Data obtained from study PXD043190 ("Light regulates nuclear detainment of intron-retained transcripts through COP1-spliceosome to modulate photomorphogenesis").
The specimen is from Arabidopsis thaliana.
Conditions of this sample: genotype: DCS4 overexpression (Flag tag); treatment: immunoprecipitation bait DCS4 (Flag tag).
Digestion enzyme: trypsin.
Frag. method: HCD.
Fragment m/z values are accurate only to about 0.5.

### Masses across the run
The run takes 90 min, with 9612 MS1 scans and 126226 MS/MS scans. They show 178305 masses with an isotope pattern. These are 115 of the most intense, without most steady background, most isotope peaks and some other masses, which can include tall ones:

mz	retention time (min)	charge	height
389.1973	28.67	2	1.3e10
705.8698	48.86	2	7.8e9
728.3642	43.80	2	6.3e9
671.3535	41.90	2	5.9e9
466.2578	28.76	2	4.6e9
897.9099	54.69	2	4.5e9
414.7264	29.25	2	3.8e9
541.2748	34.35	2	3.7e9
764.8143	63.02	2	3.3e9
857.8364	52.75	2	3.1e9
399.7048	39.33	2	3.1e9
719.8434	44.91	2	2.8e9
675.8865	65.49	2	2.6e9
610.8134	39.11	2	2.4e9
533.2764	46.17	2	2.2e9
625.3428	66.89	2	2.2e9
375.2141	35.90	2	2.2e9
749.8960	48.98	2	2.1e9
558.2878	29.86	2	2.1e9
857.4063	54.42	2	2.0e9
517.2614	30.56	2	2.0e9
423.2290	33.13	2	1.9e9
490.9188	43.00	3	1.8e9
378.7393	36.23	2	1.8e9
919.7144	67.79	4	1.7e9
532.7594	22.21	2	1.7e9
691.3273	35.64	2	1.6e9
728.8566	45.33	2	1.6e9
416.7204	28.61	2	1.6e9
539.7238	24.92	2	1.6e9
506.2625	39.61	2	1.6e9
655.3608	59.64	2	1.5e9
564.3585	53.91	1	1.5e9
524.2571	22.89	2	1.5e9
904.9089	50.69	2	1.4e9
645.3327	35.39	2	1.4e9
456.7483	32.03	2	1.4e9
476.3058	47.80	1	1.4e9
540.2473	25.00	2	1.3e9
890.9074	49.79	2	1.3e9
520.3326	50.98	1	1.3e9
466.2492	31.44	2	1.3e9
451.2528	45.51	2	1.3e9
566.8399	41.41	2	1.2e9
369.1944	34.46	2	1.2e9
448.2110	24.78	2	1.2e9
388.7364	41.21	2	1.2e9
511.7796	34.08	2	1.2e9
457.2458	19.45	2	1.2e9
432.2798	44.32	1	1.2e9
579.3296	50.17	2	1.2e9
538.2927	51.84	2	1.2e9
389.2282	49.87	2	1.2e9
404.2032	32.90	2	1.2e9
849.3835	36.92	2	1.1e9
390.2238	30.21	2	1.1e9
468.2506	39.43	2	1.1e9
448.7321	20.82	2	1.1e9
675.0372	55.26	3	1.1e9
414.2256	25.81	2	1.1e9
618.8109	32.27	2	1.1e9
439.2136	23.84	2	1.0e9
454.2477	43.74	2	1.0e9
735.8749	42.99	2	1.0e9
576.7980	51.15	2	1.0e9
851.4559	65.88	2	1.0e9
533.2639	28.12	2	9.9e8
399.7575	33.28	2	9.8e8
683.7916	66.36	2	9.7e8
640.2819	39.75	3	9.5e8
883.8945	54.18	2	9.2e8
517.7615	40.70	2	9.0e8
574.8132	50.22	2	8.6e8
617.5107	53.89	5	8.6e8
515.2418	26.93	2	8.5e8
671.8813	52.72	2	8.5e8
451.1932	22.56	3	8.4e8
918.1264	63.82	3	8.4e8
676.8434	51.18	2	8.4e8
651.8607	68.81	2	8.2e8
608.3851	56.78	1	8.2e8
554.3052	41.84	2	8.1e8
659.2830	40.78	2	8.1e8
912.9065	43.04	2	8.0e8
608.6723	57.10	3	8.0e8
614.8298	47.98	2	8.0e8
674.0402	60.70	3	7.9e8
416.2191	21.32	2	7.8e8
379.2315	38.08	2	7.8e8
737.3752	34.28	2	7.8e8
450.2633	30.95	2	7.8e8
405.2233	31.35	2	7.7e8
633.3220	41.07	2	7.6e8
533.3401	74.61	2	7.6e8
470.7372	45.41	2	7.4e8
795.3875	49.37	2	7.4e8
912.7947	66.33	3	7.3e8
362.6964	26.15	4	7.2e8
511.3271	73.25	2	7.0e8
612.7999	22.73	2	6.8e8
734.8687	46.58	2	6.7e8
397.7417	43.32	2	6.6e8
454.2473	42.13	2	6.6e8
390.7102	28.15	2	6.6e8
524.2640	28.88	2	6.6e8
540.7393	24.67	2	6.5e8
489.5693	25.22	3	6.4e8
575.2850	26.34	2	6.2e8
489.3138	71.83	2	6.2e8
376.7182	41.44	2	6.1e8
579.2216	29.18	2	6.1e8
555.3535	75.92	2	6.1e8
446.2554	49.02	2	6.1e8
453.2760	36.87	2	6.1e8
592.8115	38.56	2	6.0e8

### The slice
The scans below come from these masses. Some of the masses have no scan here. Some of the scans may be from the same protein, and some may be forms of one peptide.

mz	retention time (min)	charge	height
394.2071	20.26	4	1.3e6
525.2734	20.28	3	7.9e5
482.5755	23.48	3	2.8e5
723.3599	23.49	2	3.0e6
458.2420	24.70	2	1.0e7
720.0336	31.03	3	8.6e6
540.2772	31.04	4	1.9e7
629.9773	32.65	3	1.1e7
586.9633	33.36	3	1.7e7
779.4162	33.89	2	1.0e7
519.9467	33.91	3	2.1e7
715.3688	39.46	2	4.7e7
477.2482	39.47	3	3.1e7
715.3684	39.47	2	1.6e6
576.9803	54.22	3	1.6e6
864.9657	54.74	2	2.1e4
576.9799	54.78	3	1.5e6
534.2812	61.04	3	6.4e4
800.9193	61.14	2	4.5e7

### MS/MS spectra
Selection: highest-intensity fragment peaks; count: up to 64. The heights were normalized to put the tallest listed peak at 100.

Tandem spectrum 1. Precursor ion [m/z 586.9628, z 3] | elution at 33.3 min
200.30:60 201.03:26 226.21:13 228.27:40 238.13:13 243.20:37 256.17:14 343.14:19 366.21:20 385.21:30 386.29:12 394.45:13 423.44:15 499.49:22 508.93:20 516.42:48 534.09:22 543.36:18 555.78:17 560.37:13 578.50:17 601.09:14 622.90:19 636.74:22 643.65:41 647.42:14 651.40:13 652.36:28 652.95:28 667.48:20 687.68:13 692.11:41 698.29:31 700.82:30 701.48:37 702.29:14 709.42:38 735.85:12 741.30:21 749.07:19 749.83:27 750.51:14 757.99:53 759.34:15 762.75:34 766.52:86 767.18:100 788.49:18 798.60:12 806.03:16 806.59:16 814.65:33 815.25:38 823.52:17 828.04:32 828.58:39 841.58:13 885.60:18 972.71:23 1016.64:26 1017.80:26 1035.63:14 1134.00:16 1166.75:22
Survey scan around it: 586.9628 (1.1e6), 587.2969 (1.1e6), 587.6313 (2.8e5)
Assignments: 200.30 a2+ | 228.27 b2+ | 343.14 b3+ | 394.45 b7++ | 516.42 y5+ | 652.36 y13++ | 741.30 y7+ | 749.83 b15++ | 759.34 a7+ | 766.52 y15++ | 798.60 y8+ | 814.65 b16++ | 885.60 y9+ | 1166.75 y12+
Candidates:
* NIDLHGHSSGPKPSAEL: 99%
From: Methyltransferase family protein (At2g26810, F4IVK3)

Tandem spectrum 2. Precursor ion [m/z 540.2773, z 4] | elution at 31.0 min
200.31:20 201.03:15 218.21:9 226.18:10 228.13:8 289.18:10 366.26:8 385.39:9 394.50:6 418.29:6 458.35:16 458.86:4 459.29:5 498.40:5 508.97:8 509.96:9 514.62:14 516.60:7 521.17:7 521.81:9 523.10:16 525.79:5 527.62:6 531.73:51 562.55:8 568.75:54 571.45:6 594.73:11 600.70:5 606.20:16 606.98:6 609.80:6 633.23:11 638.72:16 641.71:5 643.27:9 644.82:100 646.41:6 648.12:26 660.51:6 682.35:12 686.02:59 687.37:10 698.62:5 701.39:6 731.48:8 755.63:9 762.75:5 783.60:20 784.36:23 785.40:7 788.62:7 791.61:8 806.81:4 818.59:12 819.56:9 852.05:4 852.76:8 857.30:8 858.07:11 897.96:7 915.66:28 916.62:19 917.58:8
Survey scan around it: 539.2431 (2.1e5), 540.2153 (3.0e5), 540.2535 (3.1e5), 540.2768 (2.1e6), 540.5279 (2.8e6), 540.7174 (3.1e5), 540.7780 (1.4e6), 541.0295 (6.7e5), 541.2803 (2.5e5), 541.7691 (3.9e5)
Compared with scan 1, the neutral mass is about 399.21 Da heavier. The peaks in common include scan 1's b2+. Moved by the same mass, divided by the ion's charge: scan 1's y5+ to 915.66 (y9+ here), y13++ to 852.05 (y17++ here).
Assignments: 200.31 a2+ or y2-H2O+ | 218.21 y2+ | 228.13 b2+ | 289.18 y3+ | 418.29 y4+ | 458.35 y14+++ or y9++ | 509.96 b10++ | 531.73 y5+ | 568.75 y17+++ | 643.27 y13++ | 644.82 y19+++ | 648.12 b19+++ | 660.51 y6+ | 682.35 y20+++ | 686.02 y14++ | 731.48 y7+ | 783.60 y16++ | 818.59 y8+ | 852.05 y17++ | 915.66 y9+ | 916.62 y9+ isotope
Candidates:
* NIDLHGHSSGPKPSAELEAAK: 99%
From: Methyltransferase family protein (At2g26810, F4IVK3)

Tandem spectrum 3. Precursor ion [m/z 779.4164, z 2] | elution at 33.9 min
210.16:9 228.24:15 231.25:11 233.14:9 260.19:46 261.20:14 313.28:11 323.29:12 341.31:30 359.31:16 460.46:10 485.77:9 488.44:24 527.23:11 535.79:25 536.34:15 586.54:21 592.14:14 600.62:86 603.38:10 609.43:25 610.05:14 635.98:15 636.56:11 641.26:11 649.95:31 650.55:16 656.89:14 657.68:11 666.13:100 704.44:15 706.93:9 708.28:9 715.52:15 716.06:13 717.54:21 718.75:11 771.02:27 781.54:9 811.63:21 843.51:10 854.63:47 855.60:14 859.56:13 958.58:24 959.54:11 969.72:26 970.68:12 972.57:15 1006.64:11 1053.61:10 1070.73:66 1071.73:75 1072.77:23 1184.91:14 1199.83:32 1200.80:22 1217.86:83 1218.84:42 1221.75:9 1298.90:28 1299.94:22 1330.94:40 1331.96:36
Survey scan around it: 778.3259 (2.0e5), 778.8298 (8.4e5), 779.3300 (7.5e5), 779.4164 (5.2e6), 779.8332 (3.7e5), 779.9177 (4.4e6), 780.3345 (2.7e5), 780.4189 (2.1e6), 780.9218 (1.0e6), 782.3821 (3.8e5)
Assignments: 228.24 b2+ | 260.19 y2+ | 313.28 a3+ | 323.29 b3-H2O+ | 341.31 b3+ | 359.31 y3+ or y6++ | 460.46 a4+ | 488.44 y4+ or b4+ | 586.54 y5-NH3+ | 600.62 b10++ or y10-H2O++ | 603.38 y5+ | 609.43 y10++ | 649.95 b11++ | 666.13 y11++ | 704.44 b6+ | 715.52 y12++ | 717.54 y6+ | 854.63 y7+ | 855.60 y7+ isotope | 969.72 y8+ | 970.68 y8+ isotope | 1053.61 b9-NH3+ or y9-NH3+ | 1070.73 y9+ | 1199.83 b10+ | 1200.80 b10+ isotope | 1217.86 y10+ | 1218.84 y10+ isotope | 1298.90 b11+ | 1299.94 b11+ isotope | 1330.94 y11+ | 1331.96 y11+ isotope
Candidates:
* KVIFTDHNDEVLK: 99%
From: Methyltransferase family protein (At2g26810, F4IVK3)

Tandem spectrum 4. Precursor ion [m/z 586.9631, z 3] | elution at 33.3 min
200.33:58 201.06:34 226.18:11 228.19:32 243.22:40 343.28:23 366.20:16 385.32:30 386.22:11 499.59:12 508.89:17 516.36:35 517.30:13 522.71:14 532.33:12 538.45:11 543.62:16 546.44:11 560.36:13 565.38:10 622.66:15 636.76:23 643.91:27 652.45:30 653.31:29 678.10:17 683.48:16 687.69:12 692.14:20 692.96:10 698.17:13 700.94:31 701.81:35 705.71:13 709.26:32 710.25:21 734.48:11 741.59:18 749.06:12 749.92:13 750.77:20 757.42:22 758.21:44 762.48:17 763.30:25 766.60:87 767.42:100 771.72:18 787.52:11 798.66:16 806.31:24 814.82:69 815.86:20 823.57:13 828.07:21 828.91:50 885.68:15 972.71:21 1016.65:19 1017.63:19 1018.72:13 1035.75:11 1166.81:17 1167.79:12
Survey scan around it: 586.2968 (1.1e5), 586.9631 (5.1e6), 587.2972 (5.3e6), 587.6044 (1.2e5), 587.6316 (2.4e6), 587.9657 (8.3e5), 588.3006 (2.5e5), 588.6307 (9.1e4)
Same precursor as scan 1 and at about the same time. Shared peaks include that scan's b16++, y5+, y7+, y8+, y9+, y12+, y13++ and y15++.
Assignments: 200.33 a2+ | 228.19 b2+ | 243.22 y2-H2O+ | 343.28 b3+ | 516.36 y5+ | 517.30 y5+ isotope | 565.38 a5+ | 622.66 b12++ | 652.45 y13++ | 709.26 y14++ | 741.59 y7+ | 749.92 b15++ | 766.60 y15++ | 787.52 b7+ | 798.66 y8+ | 814.82 b16++ | 885.68 y9+ | 972.71 y10+ | 1166.81 y12+ | 1167.79 y12+ isotope
Candidates:
* NIDLHGHSSGPKPSAEL: 99%
From: Methyltransferase family protein (At2g26810, F4IVK3)

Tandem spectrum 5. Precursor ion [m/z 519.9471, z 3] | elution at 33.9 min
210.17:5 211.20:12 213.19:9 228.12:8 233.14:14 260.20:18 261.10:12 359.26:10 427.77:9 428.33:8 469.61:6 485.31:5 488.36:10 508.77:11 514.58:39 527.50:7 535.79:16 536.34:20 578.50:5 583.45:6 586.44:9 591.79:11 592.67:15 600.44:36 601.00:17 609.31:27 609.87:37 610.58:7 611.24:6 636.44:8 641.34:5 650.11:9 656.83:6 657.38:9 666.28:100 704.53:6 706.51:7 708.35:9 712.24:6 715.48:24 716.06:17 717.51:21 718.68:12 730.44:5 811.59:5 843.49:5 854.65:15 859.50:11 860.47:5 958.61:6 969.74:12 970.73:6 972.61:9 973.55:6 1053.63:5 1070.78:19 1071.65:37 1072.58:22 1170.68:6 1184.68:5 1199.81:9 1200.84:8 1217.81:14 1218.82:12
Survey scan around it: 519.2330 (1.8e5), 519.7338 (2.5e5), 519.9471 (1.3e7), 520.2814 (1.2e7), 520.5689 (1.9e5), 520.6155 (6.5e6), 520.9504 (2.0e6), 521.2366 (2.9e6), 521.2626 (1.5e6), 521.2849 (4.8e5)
Same neutral mass as scan 3, at another charge and at about the same time. The peaks in common include scan 3's y2+, y6+, y7+, y8+, y10+, y10++, y11++ and y12++.
Assignments: 260.20 y2+ | 359.26 y6++ or y3+ | 427.77 y7++ or b11-H2O+++ | 469.61 b8-H2O++ | 485.31 y8++ | 488.36 y4+ or b4+ | 535.79 y9++ or b9++ | 586.44 y5-NH3+ | 600.44 b10++ | 609.31 y10++ | 650.11 b11++ | 666.28 y11++ | 704.53 b6+ | 715.48 y12++ | 717.51 y6+ | 718.68 y6+ isotope | 854.65 y7+ | 969.74 y8+ | 970.73 y8+ isotope | 1070.78 b9+ or y9+ | 1199.81 b10+ | 1200.84 b10+ isotope | 1217.81 y10+ | 1218.82 y10+ isotope
Candidates:
* KVIFTDHNDEVLK: 99%
From: Methyltransferase family protein (At2g26810, F4IVK3)

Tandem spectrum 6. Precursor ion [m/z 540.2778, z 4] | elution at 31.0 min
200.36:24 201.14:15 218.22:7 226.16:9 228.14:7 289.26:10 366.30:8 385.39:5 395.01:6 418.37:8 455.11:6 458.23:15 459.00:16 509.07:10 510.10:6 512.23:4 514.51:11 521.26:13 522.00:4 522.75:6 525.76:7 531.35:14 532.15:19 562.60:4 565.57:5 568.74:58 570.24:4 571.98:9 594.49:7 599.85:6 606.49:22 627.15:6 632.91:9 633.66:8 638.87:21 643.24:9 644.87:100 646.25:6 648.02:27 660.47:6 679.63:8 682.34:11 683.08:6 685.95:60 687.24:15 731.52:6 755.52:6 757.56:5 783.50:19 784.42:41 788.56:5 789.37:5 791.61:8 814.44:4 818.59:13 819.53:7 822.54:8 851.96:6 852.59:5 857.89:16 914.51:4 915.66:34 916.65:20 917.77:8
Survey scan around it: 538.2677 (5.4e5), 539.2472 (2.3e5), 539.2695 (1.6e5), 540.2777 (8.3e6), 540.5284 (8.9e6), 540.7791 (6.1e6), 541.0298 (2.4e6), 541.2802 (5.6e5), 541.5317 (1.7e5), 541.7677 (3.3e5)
Same precursor as scan 2 and at about the same time. The peaks in common include that scan's y8+, y9+, y13++, y14++, y16++, y17++, y17+++ and y20+++.
Assignments: 200.36 a2+ or y2-H2O+ | 218.22 y2+ | 228.14 b2+ | 289.26 y3+ | 366.30 y7++ | 418.37 y4+ | 458.23 y14+++ or y9++ | 531.35 y5+ | 568.74 y17+++ | 643.24 y13++ | 648.02 b19+++ | 660.47 y6+ | 682.34 y20+++ | 685.95 y14++ | 731.52 y7+ | 783.50 y16++ | 818.59 y8+ | 819.53 y8+ isotope | 851.96 y17++ | 915.66 y9+ | 916.65 y9+ isotope
Candidates:
* NIDLHGHSSGPKPSAELEAAK: 99%
From: Methyltransferase family protein (At2g26810, F4IVK3)

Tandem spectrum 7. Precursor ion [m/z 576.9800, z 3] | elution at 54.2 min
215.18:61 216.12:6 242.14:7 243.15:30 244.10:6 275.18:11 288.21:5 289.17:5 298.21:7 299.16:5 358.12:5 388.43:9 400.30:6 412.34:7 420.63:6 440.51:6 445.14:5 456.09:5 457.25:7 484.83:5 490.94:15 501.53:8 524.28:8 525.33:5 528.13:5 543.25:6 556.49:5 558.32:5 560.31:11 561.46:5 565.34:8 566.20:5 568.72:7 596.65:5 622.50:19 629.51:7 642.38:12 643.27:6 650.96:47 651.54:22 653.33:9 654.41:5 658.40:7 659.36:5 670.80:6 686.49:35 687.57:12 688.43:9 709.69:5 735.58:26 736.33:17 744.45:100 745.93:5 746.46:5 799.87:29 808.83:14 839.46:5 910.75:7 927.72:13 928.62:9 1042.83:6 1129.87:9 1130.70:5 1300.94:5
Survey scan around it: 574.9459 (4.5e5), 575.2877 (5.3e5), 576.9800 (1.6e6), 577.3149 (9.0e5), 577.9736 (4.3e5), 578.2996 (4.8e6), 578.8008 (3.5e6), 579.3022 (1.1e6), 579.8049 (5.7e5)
Assignments: 215.18 a2+ | 243.15 b2+ | 275.18 y2+ | 388.43 y3+ | 501.53 y4+ | 565.34 y10++ | 622.50 y11++ | 629.51 y5+ | 650.96 y12++ | 686.49 y6+ | 799.87 y7+ or y14-H2O++ | 808.83 y14++ | 927.72 y8+ | 928.62 y8+ isotope | 1042.83 y9+ | 1129.87 y10+ | 1130.70 y10+ isotope | 1300.94 y12+
Candidates:
* LEWGNSDQLGQILKK: 99%
From: Methyltransferase family protein (At2g26810, F4IVK3)

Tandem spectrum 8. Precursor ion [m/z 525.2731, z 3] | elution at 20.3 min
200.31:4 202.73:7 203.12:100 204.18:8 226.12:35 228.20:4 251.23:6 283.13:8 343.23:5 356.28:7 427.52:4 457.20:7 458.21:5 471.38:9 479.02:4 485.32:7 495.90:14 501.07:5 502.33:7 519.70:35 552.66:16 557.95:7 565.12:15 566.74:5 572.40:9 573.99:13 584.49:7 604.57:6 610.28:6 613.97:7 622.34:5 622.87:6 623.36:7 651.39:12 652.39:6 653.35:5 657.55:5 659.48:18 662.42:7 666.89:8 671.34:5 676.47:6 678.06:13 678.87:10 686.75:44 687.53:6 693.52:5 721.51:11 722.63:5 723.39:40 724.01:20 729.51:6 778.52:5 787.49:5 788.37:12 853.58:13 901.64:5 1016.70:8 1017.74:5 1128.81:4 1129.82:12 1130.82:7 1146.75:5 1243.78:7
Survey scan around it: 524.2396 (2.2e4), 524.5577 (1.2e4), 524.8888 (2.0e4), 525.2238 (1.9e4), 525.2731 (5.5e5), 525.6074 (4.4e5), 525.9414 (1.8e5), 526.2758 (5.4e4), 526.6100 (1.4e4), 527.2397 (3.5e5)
Assignments: 203.12 y2+ | 356.28 b3+ | 427.52 y9++ | 471.38 b4+ | 485.32 y5+ | 495.90 y10++ | 519.70 p-H2O+++ | 552.66 y11++ | 565.12 b11-H2O++ | 572.40 y6+ | 573.99 b11++ | 584.49 b5+ | 622.34 b12++ | 659.48 y7+ | 686.75 b13++ | 693.52 a6+ | 721.51 b6+ | 722.63 b6+ isotope | 723.39 y14++ | 778.52 b7+ | 853.58 y9+ | 1146.75 b11+ | 1243.78 b12+
Candidates:
* KNIDLHGHSSGPKPS: 99%
From: Methyltransferase family protein (At2g26810, F4IVK3)

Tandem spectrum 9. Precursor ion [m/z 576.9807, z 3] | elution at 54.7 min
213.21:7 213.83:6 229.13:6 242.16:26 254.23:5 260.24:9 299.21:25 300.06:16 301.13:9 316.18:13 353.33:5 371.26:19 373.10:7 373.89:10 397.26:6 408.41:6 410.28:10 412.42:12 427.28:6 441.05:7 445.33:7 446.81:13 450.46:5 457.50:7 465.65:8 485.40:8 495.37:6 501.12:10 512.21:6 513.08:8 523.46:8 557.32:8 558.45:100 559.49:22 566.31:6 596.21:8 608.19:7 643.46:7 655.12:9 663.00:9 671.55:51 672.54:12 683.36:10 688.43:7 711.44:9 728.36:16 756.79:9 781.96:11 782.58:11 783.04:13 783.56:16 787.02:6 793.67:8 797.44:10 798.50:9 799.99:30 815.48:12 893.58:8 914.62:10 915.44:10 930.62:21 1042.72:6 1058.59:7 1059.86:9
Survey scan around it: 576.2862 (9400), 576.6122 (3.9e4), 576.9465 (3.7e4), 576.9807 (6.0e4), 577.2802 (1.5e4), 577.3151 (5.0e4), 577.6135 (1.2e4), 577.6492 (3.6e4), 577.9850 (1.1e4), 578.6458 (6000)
Assignments: 242.16 b2+ or y2-H2O+ | 260.24 y2+ | 353.33 b3-H2O+ | 371.26 b3+ | 408.41 b7++ | 465.65 b8++ | 557.32 b4+ | 558.45 y5+ | 559.49 y5+ isotope | 671.55 y6+ | 672.54 y6+ isotope | 711.44 b6-NH3+ | 728.36 b6+ | 783.04 b14-H2O++ | 797.44 b7-H2O+ | 815.48 b7+ | 914.62 y8+ | 930.62 b8+ | 1058.59 b9+
Candidates:
* KLEWGNSDQLGQILK: 99%
From: Methyltransferase family protein (At2g26810, F4IVK3)

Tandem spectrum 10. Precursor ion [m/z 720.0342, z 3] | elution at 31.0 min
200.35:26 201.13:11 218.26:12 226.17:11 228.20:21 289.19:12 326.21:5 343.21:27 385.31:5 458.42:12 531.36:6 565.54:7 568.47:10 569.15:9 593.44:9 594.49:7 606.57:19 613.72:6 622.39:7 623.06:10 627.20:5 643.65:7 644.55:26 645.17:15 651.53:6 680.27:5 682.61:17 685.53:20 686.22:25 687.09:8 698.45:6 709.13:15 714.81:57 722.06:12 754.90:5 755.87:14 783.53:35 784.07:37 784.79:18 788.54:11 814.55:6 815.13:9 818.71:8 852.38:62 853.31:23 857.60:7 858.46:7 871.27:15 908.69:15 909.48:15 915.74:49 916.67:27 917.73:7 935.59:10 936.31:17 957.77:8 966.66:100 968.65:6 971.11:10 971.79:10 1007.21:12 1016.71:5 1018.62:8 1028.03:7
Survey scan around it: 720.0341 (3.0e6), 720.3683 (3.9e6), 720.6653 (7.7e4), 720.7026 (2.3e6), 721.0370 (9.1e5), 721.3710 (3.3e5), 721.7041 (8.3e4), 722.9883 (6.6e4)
The same neutral mass as scan 2, in a different charge state and at about the same time. The peaks in common include that scan's y2+, y3+, y5+, y9+, y16++, y17++, y17+++ and y19+++.
Assignments: 218.26 y2+ | 228.20 b2+ | 289.19 y3+ | 343.21 b3+ | 531.36 y5+ | 568.47 y17+++ | 593.44 b5+ | 644.55 y19+++ | 754.90 y15++ | 783.53 y16++ | 814.55 b16++ | 852.38 y17++ | 871.27 b17++ | 908.69 y18++ | 915.74 y9+ | 916.67 y9+ isotope | 935.59 b18++ | 971.11 b19++ | 1018.62 b10+
Candidates:
* NIDLHGHSSGPKPSAELEAAK: 99%
From: Methyltransferase family protein (At2g26810, F4IVK3)

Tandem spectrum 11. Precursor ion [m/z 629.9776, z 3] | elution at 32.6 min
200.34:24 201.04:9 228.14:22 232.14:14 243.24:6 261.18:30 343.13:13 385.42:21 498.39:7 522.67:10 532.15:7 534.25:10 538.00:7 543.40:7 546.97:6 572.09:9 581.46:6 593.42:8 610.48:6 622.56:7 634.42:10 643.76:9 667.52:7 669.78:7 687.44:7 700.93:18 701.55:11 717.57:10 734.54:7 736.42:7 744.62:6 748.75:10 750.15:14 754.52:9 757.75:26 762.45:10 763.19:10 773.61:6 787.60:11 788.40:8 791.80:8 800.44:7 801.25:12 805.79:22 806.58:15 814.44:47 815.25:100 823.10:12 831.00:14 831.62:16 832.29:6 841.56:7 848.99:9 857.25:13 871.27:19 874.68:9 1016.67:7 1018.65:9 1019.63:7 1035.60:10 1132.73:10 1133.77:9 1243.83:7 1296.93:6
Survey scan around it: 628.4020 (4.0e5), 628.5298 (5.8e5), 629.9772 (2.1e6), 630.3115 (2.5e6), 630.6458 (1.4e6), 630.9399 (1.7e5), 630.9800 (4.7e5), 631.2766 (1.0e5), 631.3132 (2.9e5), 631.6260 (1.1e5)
Relative to scan 4, this peptide measures about 129.04 Da heavier. The peaks in common include scan 4's b2+, b3+, b7+, b12++, b15++ and b16++. Moved by the same mass, divided by the ion's charge: scan 4's y15++ to 831.00 (y16++ here).
Assignments: 228.14 b2+ | 243.24 y2-H2O+ | 261.18 y2+ | 343.13 b3+ | 593.42 b5+ | 622.56 b12++ | 750.15 b15++ | 787.60 b7+ | 814.44 b16++ | 831.00 y16++ | 871.27 b17++ | 1018.65 b10+ | 1019.63 b10+ isotope | 1243.83 b12+
Candidates:
* NIDLHGHSSGPKPSAELE: 99%
From: Methyltransferase family protein (At2g26810, F4IVK3)

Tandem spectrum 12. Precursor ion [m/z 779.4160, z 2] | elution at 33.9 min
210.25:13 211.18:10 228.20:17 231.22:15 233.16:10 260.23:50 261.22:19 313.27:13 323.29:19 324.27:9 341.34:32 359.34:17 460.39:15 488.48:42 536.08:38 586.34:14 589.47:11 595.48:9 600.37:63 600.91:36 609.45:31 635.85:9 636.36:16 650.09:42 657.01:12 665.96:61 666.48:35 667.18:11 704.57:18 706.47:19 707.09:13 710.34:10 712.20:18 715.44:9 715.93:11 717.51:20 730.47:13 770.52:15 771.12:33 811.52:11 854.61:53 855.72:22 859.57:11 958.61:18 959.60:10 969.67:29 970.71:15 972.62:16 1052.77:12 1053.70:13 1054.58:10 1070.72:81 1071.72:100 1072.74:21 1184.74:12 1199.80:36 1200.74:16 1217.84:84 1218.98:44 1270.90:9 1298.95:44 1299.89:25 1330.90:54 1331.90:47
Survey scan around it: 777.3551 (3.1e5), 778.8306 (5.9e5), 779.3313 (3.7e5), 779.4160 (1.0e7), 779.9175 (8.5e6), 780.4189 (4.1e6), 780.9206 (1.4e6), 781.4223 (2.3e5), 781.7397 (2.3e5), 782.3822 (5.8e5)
The same precursor as scan 3 and at about the same time. The peaks in common include scan 3's y6+, y7+, y8+, y9+, y10+, y10++, y11+ and y11++.
Assignments: 210.25 b2-H2O+ | 260.23 y2+ | 341.34 b3+ | 359.34 y3+ or y6++ | 488.48 y4+ or b4+ | 536.08 y9++ or b9++ | 589.47 b5+ | 609.45 y10++ | 650.09 b11++ | 665.96 y11++ | 704.57 b6+ | 717.51 y6+ | 770.52 p-H2O++ | 854.61 y7+ | 855.72 y7+ isotope | 969.67 y8+ | 970.71 y8+ isotope | 1052.77 b9-H2O+ or y9-H2O+ | 1053.70 b9-NH3+ or y9-NH3+ | 1070.72 y9+ | 1199.80 b10+ | 1217.84 y10+ | 1218.98 y10+ isotope | 1298.95 b11+ | 1299.89 b11+ isotope | 1330.90 y11+ | 1331.90 y11+ isotope
Candidates:
* KVIFTDHNDEVLK: 99%
From: Methyltransferase family protein (At2g26810, F4IVK3)

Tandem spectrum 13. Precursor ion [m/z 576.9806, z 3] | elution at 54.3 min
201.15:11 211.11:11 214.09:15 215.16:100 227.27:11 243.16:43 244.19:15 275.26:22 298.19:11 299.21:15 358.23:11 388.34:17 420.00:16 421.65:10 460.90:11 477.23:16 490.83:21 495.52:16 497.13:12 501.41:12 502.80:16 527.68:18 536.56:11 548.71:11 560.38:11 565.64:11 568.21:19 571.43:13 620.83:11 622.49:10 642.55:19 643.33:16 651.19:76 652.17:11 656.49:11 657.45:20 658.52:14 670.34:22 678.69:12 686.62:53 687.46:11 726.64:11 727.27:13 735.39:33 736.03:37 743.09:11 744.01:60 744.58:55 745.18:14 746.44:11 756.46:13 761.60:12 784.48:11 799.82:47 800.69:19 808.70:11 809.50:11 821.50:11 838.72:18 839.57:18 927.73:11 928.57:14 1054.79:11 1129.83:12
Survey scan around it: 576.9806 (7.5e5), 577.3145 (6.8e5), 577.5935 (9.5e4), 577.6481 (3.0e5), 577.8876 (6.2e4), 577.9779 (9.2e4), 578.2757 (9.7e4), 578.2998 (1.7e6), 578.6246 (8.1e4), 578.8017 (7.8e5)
Same precursor as scan 7 and at about the same time. Shared peaks include that scan's y4+, y6+, y8+, y10+, y10++, y11++, y12++ and y14++.
Assignments: 215.16 a2+ | 243.16 b2+ | 275.26 y2+ | 388.34 y3+ | 501.41 y4+ | 565.64 y10++ | 622.49 y11++ | 651.19 y12++ | 670.34 b6-NH3+ | 686.62 y6+ | 687.46 y6+ isotope | 744.01 y13++ | 808.70 y14++ | 927.73 y8+ | 1129.83 y10+
Candidates:
* LEWGNSDQLGQILKK: 99%
From: Methyltransferase family protein (At2g26810, F4IVK3)

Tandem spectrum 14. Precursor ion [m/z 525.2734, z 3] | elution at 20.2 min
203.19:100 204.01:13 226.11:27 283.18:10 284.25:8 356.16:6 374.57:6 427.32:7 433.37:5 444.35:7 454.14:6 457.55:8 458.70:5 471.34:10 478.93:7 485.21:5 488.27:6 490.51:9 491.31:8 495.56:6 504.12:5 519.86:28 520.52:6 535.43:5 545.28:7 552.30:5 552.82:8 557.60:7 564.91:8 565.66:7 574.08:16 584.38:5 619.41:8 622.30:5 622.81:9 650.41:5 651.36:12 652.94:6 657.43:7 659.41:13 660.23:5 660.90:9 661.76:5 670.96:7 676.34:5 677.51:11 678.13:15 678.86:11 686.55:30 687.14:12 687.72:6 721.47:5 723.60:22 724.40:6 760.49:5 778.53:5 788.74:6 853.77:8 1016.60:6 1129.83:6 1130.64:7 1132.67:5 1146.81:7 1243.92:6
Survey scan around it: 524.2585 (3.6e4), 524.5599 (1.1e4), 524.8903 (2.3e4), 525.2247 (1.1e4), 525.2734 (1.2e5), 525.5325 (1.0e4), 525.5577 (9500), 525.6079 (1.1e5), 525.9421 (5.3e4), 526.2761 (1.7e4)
Same precursor as scan 8 and at about the same time. Shared peaks include that scan's b12++, b13++, y2+, y5+, y7+, y9++, y11++ and y14++.
Assignments: 203.19 y2+ | 226.11 b2-NH3+ | 356.16 b3+ | 427.32 y9++ | 471.34 b4+ | 485.21 y5+ | 490.51 b14+++ | 545.28 b10++ | 552.30 y11++ | 564.91 b11-H2O++ | 574.08 b11++ | 584.38 b5+ | 622.81 b12++ | 659.41 y7+ | 660.23 y7+ isotope | 677.51 b13-H2O++ | 686.55 b13++ | 721.47 b6+ | 723.60 y14++ | 760.49 b7-H2O+ | 778.53 b7+ | 1146.81 b11+
Candidates:
* KNIDLHGHSSGPKPS: 99%
From: Methyltransferase family protein (At2g26810, F4IVK3)

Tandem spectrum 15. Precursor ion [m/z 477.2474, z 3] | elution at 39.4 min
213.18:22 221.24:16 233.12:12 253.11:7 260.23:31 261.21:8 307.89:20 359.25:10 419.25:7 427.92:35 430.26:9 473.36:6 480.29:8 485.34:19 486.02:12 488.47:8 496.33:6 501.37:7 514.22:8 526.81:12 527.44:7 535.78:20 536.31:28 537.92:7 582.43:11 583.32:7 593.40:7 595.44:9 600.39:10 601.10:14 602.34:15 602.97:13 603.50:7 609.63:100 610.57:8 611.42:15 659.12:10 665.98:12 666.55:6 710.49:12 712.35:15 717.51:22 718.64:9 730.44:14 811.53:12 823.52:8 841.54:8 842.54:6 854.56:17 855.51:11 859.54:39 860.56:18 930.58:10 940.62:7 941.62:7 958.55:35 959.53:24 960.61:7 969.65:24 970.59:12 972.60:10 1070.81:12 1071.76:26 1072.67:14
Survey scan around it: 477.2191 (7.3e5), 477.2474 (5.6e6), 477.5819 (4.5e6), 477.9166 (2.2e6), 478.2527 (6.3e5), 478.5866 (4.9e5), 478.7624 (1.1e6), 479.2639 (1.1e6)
Relative to scan 12, the neutral mass is about 128.10 Da lighter. Recurring here: scan 12's y2+, y6+, y7+, y8+, y9+, y10++ and y11++. Shifted by that mass: scan 12's b3+ to 213.18 (b2+ here), b10+ to 1071.76 (b9+ here).
Assignments: 213.18 b2+ | 260.23 y2+ | 359.25 y3+ or y6++ | 427.92 y7++ | 485.34 y8++ | 488.47 y4+ | 535.78 y9++ | 609.63 y10++ | 665.98 y11++ | 717.51 y6+ | 718.64 y6+ isotope | 854.56 y7+ | 855.51 y7+ isotope | 969.65 y8+ | 970.59 y8+ isotope | 1070.81 y9+ | 1071.76 b9+ | 1072.67 b9+ isotope
Candidates:
* VIFTDHNDEVLK: 99%
From: Methyltransferase family protein (At2g26810, F4IVK3)

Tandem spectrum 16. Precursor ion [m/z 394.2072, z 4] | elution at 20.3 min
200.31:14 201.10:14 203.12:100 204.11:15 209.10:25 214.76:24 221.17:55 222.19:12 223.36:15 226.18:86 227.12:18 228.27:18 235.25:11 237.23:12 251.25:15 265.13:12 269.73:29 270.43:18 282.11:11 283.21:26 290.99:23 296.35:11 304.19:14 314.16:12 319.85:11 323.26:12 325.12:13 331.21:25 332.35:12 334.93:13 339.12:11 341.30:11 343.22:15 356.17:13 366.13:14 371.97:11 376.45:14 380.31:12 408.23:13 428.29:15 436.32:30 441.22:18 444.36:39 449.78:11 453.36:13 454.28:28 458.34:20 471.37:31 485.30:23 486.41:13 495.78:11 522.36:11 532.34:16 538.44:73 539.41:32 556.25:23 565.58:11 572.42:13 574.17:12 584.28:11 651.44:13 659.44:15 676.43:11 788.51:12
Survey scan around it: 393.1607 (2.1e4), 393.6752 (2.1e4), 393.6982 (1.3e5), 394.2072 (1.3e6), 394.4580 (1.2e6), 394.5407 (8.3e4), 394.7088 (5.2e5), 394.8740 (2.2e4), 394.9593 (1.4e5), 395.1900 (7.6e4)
Same neutral mass as scan 14, at another charge and at about the same time. Recurring here: that scan's b3+, b4+, b5+, y2+, y5+ and y7+.
Assignments: 203.12 y2+ | 226.18 b2-NH3+ | 314.16 y3-NH3+ | 331.21 y3+ | 356.17 b3+ | 428.29 y4+ | 454.28 b4-NH3+ | 458.34 b8++ | 471.37 b4+ | 485.30 y5+ | 495.78 y10++ | 572.42 y6+ | 584.28 b5+ | 659.44 y7+
Candidates:
* KNIDLHGHSSGPKPS: 99%
From: Methyltransferase family protein (At2g26810, F4IVK3)

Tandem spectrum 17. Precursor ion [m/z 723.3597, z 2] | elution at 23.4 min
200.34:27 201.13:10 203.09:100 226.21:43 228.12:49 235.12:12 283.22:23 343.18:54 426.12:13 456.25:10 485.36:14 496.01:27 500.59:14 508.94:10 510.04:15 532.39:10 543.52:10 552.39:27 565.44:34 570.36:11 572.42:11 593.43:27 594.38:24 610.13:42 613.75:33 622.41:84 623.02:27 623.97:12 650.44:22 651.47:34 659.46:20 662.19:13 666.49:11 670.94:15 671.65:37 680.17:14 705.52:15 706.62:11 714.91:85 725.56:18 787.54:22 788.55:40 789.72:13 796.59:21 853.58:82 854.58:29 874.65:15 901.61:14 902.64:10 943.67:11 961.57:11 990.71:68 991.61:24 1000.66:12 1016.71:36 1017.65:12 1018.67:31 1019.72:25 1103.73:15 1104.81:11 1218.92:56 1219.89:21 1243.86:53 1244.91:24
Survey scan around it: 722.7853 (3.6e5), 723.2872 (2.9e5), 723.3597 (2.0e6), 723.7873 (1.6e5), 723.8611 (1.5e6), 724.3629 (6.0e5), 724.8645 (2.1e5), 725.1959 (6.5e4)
Against scan 8, this peptide measures about 128.09 Da lighter. Recurring here: scan 8's y2+, y5+, y6+, y7+, y9+, y10++ and y11++. Moved by the same mass: that scan's b3+ to 228.12 (b2+ here), b4+ to 343.18 (b3+ here), b5+ to 456.25 (b4+ here), b6+ to 593.43 (b5+ here), b7+ to 650.44 (b6+ here).
Assignments: 200.34 a2+ | 203.09 y2+ | 228.12 b2+ | 343.18 b3+ | 456.25 b4+ | 485.36 y5+ | 496.01 y10++ | 510.04 b10++ | 552.39 y11++ | 565.44 a5+ | 572.42 y6+ | 593.43 b5+ | 610.13 y12++ | 622.41 b12++ or a6+ | 650.44 b6+ | 659.46 y7+ | 666.49 y13++ | 787.54 b7+ | 796.59 y8+ | 853.58 y9+ | 854.58 y9+ isotope | 874.65 b8+ | 943.67 b9-H2O+ | 961.57 b9+ | 990.71 y10+ | 991.61 y10+ isotope | 1000.66 b10-H2O+ | 1018.67 b10+ | 1019.72 b10+ isotope | 1103.73 y11+ | 1104.81 y11+ isotope | 1218.92 y12+ | 1219.89 y12+ isotope | 1243.86 b12+ | 1244.91 b12+ isotope
Candidates:
* NIDLHGHSSGPKPS: 99%
From: Methyltransferase family protein (At2g26810, F4IVK3)

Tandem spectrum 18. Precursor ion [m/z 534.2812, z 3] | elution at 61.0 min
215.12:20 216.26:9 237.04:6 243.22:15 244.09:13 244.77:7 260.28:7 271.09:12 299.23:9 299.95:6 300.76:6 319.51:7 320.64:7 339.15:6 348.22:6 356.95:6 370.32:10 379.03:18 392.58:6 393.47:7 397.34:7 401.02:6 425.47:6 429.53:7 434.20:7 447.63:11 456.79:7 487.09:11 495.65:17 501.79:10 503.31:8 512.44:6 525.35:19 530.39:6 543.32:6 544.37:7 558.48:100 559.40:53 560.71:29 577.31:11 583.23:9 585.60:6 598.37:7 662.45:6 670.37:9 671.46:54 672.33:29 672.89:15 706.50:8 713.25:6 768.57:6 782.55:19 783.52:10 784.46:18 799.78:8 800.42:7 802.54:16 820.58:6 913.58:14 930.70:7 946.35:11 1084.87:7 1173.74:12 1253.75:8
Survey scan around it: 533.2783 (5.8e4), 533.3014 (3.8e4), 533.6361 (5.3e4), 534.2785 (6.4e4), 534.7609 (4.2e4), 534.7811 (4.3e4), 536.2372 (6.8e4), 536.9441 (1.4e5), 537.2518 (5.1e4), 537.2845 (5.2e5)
Compared with scan 7, the neutral mass is about 128.10 Da lighter. The peaks in common include scan 7's b2+. Moved by the same mass: scan 7's y3+ to 260.28 (y2+ here), y6+ to 558.48 (y5+ here), y8+ to 799.78 (y7+ here).
Assignments: 215.12 a2+ or b3++ | 243.22 b2+ | 260.28 y2+ | 456.79 b8-H2O++ | 558.48 y5+ | 583.23 b5-NH3+ | 662.45 b12-H2O++ | 670.37 b6-NH3+ | 671.46 y6+ or b12++ | 782.55 y7-NH3+ | 783.52 y7-NH3+ isotope | 784.46 b7-H2O+ | 799.78 y7+ | 802.54 b7+
Candidates:
* LEWGNSDQLGQILK: 99%
From: Methyltransferase family protein (At2g26810, F4IVK3)

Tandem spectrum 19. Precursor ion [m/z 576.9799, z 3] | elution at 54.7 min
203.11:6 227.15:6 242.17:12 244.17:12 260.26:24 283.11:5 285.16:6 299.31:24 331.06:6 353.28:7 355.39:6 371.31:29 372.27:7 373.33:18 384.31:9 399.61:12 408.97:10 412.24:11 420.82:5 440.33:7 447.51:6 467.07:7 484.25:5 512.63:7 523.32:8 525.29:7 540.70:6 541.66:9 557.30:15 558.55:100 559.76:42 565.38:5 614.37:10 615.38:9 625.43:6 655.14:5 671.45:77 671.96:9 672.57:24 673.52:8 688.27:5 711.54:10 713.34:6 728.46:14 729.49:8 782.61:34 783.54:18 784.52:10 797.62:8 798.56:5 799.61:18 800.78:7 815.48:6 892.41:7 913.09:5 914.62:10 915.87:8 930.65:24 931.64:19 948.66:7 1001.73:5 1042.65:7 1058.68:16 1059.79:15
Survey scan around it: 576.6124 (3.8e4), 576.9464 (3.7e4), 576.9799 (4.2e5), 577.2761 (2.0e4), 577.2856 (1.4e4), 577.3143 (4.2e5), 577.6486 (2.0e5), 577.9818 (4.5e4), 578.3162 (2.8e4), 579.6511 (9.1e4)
Same precursor as scan 9 and at about the same time. The peaks in common include scan 9's b4+, b6+, b7+, b8+, b9+, y2+, y6+ and y8+.
Assignments: 242.17 b2+ or y2-H2O+ | 260.26 y2+ | 353.28 b3-H2O+ | 355.39 y3-H2O+ | 371.31 b3+ | 372.27 b3+ isotope | 373.33 y3+ | 557.30 b4+ | 558.55 y10++ or y5+ | 614.37 b5+ | 671.45 y6+ | 728.46 b6+ | 729.49 b6+ isotope | 799.61 y7+ | 800.78 y7+ isotope | 815.48 b7+ | 914.62 y8+ | 930.65 b8+ | 1001.73 y9+ | 1058.68 b9+
Candidates:
* KLEWGNSDQLGQILK: 99%
From: Methyltransferase family protein (At2g26810, F4IVK3)

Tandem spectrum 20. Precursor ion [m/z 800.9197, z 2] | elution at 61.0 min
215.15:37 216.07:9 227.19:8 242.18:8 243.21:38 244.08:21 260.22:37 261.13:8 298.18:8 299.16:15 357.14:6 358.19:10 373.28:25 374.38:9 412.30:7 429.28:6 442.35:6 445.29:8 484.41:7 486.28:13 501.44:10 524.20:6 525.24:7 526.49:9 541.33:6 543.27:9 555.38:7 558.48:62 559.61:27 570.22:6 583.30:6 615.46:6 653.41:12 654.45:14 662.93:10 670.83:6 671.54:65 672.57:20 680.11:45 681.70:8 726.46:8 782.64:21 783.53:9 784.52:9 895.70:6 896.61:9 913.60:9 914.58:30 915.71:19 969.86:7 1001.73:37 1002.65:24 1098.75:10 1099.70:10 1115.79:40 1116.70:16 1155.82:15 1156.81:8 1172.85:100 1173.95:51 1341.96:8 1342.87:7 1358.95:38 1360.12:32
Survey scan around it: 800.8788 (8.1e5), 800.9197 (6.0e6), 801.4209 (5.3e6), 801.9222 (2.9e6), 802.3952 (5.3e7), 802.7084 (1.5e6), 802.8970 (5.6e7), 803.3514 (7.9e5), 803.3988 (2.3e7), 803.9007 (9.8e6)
Same neutral mass as scan 18, at another charge and at about the same time. The peaks in common include that scan's b2+, y2+ and y5+.
Assignments: 215.15 a2+ | 242.18 y2-H2O+ | 243.21 b2+ | 260.22 y2+ | 373.28 y3+ | 374.38 y3+ isotope | 412.30 b3-NH3+ | 429.28 b3+ | 484.41 y4-NH3+ | 486.28 b4+ | 501.44 y4+ | 541.33 y5-NH3+ | 558.48 y5+ | 559.61 y5+ isotope | 583.30 b5-NH3+ | 653.41 y6-H2O+ | 654.45 y6-NH3+ | 671.54 y6+ | 672.57 y6+ isotope | 680.11 y12++ | 782.64 y7-NH3+ | 783.53 y7-NH3+ isotope | 896.61 y8-H2O+ | 913.60 b8-NH3+ | 914.58 y8+ | 915.71 y8+ isotope | 1001.73 y9+ | 1002.65 y9+ isotope | 1098.75 y10-NH3+ | 1115.79 y10+ | 1116.70 y10+ isotope | 1172.85 y11+ | 1173.95 y11+ isotope | 1358.95 y12+ | 1360.12 y12+ isotope
Candidates:
* LEWGNSDQLGQILK: 99%
From: Methyltransferase family protein (At2g26810, F4IVK3)

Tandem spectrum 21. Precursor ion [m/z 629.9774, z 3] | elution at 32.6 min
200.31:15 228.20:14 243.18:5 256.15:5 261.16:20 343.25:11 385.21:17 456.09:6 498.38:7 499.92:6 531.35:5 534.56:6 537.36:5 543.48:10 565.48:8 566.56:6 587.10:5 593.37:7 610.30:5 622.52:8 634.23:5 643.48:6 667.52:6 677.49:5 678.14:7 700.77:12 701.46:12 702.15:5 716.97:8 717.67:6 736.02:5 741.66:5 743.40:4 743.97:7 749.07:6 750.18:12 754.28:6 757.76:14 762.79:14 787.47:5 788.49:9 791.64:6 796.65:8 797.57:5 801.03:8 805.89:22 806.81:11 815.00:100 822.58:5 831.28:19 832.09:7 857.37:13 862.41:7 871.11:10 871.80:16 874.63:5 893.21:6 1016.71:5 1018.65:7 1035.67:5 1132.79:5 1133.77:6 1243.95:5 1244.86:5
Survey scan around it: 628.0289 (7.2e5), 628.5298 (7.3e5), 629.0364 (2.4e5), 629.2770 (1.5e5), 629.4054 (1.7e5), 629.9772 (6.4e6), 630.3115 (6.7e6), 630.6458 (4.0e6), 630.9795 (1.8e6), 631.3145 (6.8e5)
Same precursor as scan 11 and at about the same time. The peaks in common include that scan's b3+, b5+, b7+, b10+, b15++, b17++, y2+ and y16++.
Assignments: 200.31 a2+ | 228.20 b2+ | 243.18 y2-H2O+ | 261.16 y2+ | 343.25 b3+ | 543.48 b16+++ | 593.37 b5+ | 716.97 y14++ | 750.18 b15++ | 787.47 b7+ | 805.89 b16-NH3++ or b16-H2O++ | 831.28 y16++ | 857.37 b8-NH3+ | 871.11 b17++ | 874.63 b8+ | 1018.65 b10+
Candidates:
* NIDLHGHSSGPKPSAELE: 99%
From: Methyltransferase family protein (At2g26810, F4IVK3)

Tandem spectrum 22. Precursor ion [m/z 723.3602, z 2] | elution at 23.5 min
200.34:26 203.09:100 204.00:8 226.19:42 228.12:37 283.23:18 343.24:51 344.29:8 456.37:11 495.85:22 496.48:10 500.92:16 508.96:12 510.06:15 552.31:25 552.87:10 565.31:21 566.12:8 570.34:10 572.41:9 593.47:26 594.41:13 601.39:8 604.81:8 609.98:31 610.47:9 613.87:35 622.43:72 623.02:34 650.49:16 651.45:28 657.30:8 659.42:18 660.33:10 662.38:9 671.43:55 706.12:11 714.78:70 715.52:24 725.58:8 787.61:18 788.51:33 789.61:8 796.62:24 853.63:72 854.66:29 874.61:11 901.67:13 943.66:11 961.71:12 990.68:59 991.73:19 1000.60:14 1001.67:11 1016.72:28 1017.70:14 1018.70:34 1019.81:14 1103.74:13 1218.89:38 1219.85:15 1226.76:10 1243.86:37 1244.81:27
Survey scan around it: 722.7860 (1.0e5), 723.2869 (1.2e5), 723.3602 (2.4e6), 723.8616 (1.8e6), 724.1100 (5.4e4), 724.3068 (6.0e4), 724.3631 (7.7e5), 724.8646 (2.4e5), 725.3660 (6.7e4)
The same precursor as scan 17 and at about the same time. Recurring here: scan 17's y7+, y8+, y9+, y10+, y10++, y11+, y12+ and y12++.
Assignments: 200.34 a2+ | 343.24 b3+ | 456.37 b4+ | 495.85 y10++ | 510.06 b10++ | 572.41 y6+ | 593.47 b5+ | 594.41 b5+ isotope | 609.98 y12++ | 622.43 b12++ or a6+ | 650.49 b6+ | 659.42 y7+ | 660.33 y7+ isotope | 714.78 p-H2O++ | 787.61 b7+ | 796.62 y8+ | 853.63 y9+ | 854.66 y9+ isotope | 874.61 b8+ | 943.66 b9-H2O+ | 961.71 b9+ | 990.68 y10+ | 991.73 y10+ isotope | 1000.60 b10-H2O+ | 1018.70 b10+ | 1019.81 b10+ isotope | 1103.74 y11+ | 1218.89 y12+ | 1219.85 y12+ isotope | 1226.76 b12-NH3+ | 1243.86 b12+ | 1244.81 b12+ isotope
Candidates:
* NIDLHGHSSGPKPS: 99%
From: Methyltransferase family protein (At2g26810, F4IVK3)

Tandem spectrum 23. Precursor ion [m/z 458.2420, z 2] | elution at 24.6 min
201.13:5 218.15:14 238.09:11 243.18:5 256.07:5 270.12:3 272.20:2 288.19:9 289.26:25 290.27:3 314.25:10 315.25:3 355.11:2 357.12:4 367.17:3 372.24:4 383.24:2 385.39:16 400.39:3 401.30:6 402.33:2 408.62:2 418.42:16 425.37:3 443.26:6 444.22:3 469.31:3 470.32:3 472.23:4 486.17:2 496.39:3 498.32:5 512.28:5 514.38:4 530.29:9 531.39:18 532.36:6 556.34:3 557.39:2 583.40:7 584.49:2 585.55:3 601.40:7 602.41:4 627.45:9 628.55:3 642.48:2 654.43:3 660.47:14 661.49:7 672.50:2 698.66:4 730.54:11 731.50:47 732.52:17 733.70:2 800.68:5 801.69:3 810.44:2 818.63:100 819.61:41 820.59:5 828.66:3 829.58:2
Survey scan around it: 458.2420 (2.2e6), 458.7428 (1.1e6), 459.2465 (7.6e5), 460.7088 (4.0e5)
Against scan 2, this peptide measures about 1242.61 Da lighter. The peaks in common include scan 2's y2+, y3+, y4+, y5+, y6+, y7+ and y8+.
Assignments: 218.15 y2+ | 238.09 b3-H2O+ | 289.26 y3+ | 367.17 b4-H2O+ | 385.39 b4+ | 400.39 y4-H2O+ | 418.42 y4+ | 498.32 b5+ | 514.38 y5-NH3+ | 531.39 y5+ | 532.36 y5+ isotope | 627.45 b6+ | 628.55 b6+ isotope | 642.48 y6-H2O+ | 660.47 y6+ | 661.49 y6+ isotope | 731.50 y7+ | 732.52 y7+ isotope | 818.63 y8+ | 819.61 y8+ isotope
Candidates:
* PSAELEAAK: 99%
From: Methyltransferase family protein (At2g26810, F4IVK3)

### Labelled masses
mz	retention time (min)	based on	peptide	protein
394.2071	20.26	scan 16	KNIDLHGHSSGPKPS	Methyltransferase family protein (F4IVK3)
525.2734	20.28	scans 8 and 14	KNIDLHGHSSGPKPS	Methyltransferase family protein (F4IVK3)
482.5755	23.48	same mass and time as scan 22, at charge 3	NIDLHGHSSGPKPS	Methyltransferase family protein (F4IVK3)
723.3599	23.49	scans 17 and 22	NIDLHGHSSGPKPS	Methyltransferase family protein (F4IVK3)
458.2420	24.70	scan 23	PSAELEAAK	Methyltransferase family protein (F4IVK3)
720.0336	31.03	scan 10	NIDLHGHSSGPKPSAELEAAK	Methyltransferase family protein (F4IVK3)
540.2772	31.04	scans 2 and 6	NIDLHGHSSGPKPSAELEAAK	Methyltransferase family protein (F4IVK3)
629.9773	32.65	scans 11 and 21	NIDLHGHSSGPKPSAELE	Methyltransferase family protein (F4IVK3)
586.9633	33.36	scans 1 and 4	NIDLHGHSSGPKPSAEL	Methyltransferase family protein (F4IVK3)
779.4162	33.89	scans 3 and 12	KVIFTDHNDEVLK	Methyltransferase family protein (F4IVK3)
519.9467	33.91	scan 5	KVIFTDHNDEVLK	Methyltransferase family protein (F4IVK3)
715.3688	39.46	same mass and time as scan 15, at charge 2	VIFTDHNDEVLK	Methyltransferase family protein (F4IVK3)
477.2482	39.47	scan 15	VIFTDHNDEVLK	Methyltransferase family protein (F4IVK3)
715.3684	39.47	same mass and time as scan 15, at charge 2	VIFTDHNDEVLK	Methyltransferase family protein (F4IVK3)
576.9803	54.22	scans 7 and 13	LEWGNSDQLGQILKK	Methyltransferase family protein (F4IVK3)
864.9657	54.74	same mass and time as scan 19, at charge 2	KLEWGNSDQLGQILK	Methyltransferase family protein (F4IVK3)
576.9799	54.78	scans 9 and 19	KLEWGNSDQLGQILK	Methyltransferase family protein (F4IVK3)
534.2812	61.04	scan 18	LEWGNSDQLGQILK	Methyltransferase family protein (F4IVK3)
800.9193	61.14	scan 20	LEWGNSDQLGQILK	Methyltransferase family protein (F4IVK3)

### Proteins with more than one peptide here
- Scans 1, 2, 3, 4, 5, 6, 7, 8, 9, 10, 11, 12, 13, 14, 15, 16, 17, 18, 19, 20, 21, 22 and 23: 11 peptides of Methyltransferase family protein (At2g26810, F4IVK3). These scans cover residues 106-118 and 122-158 of its 256 residues.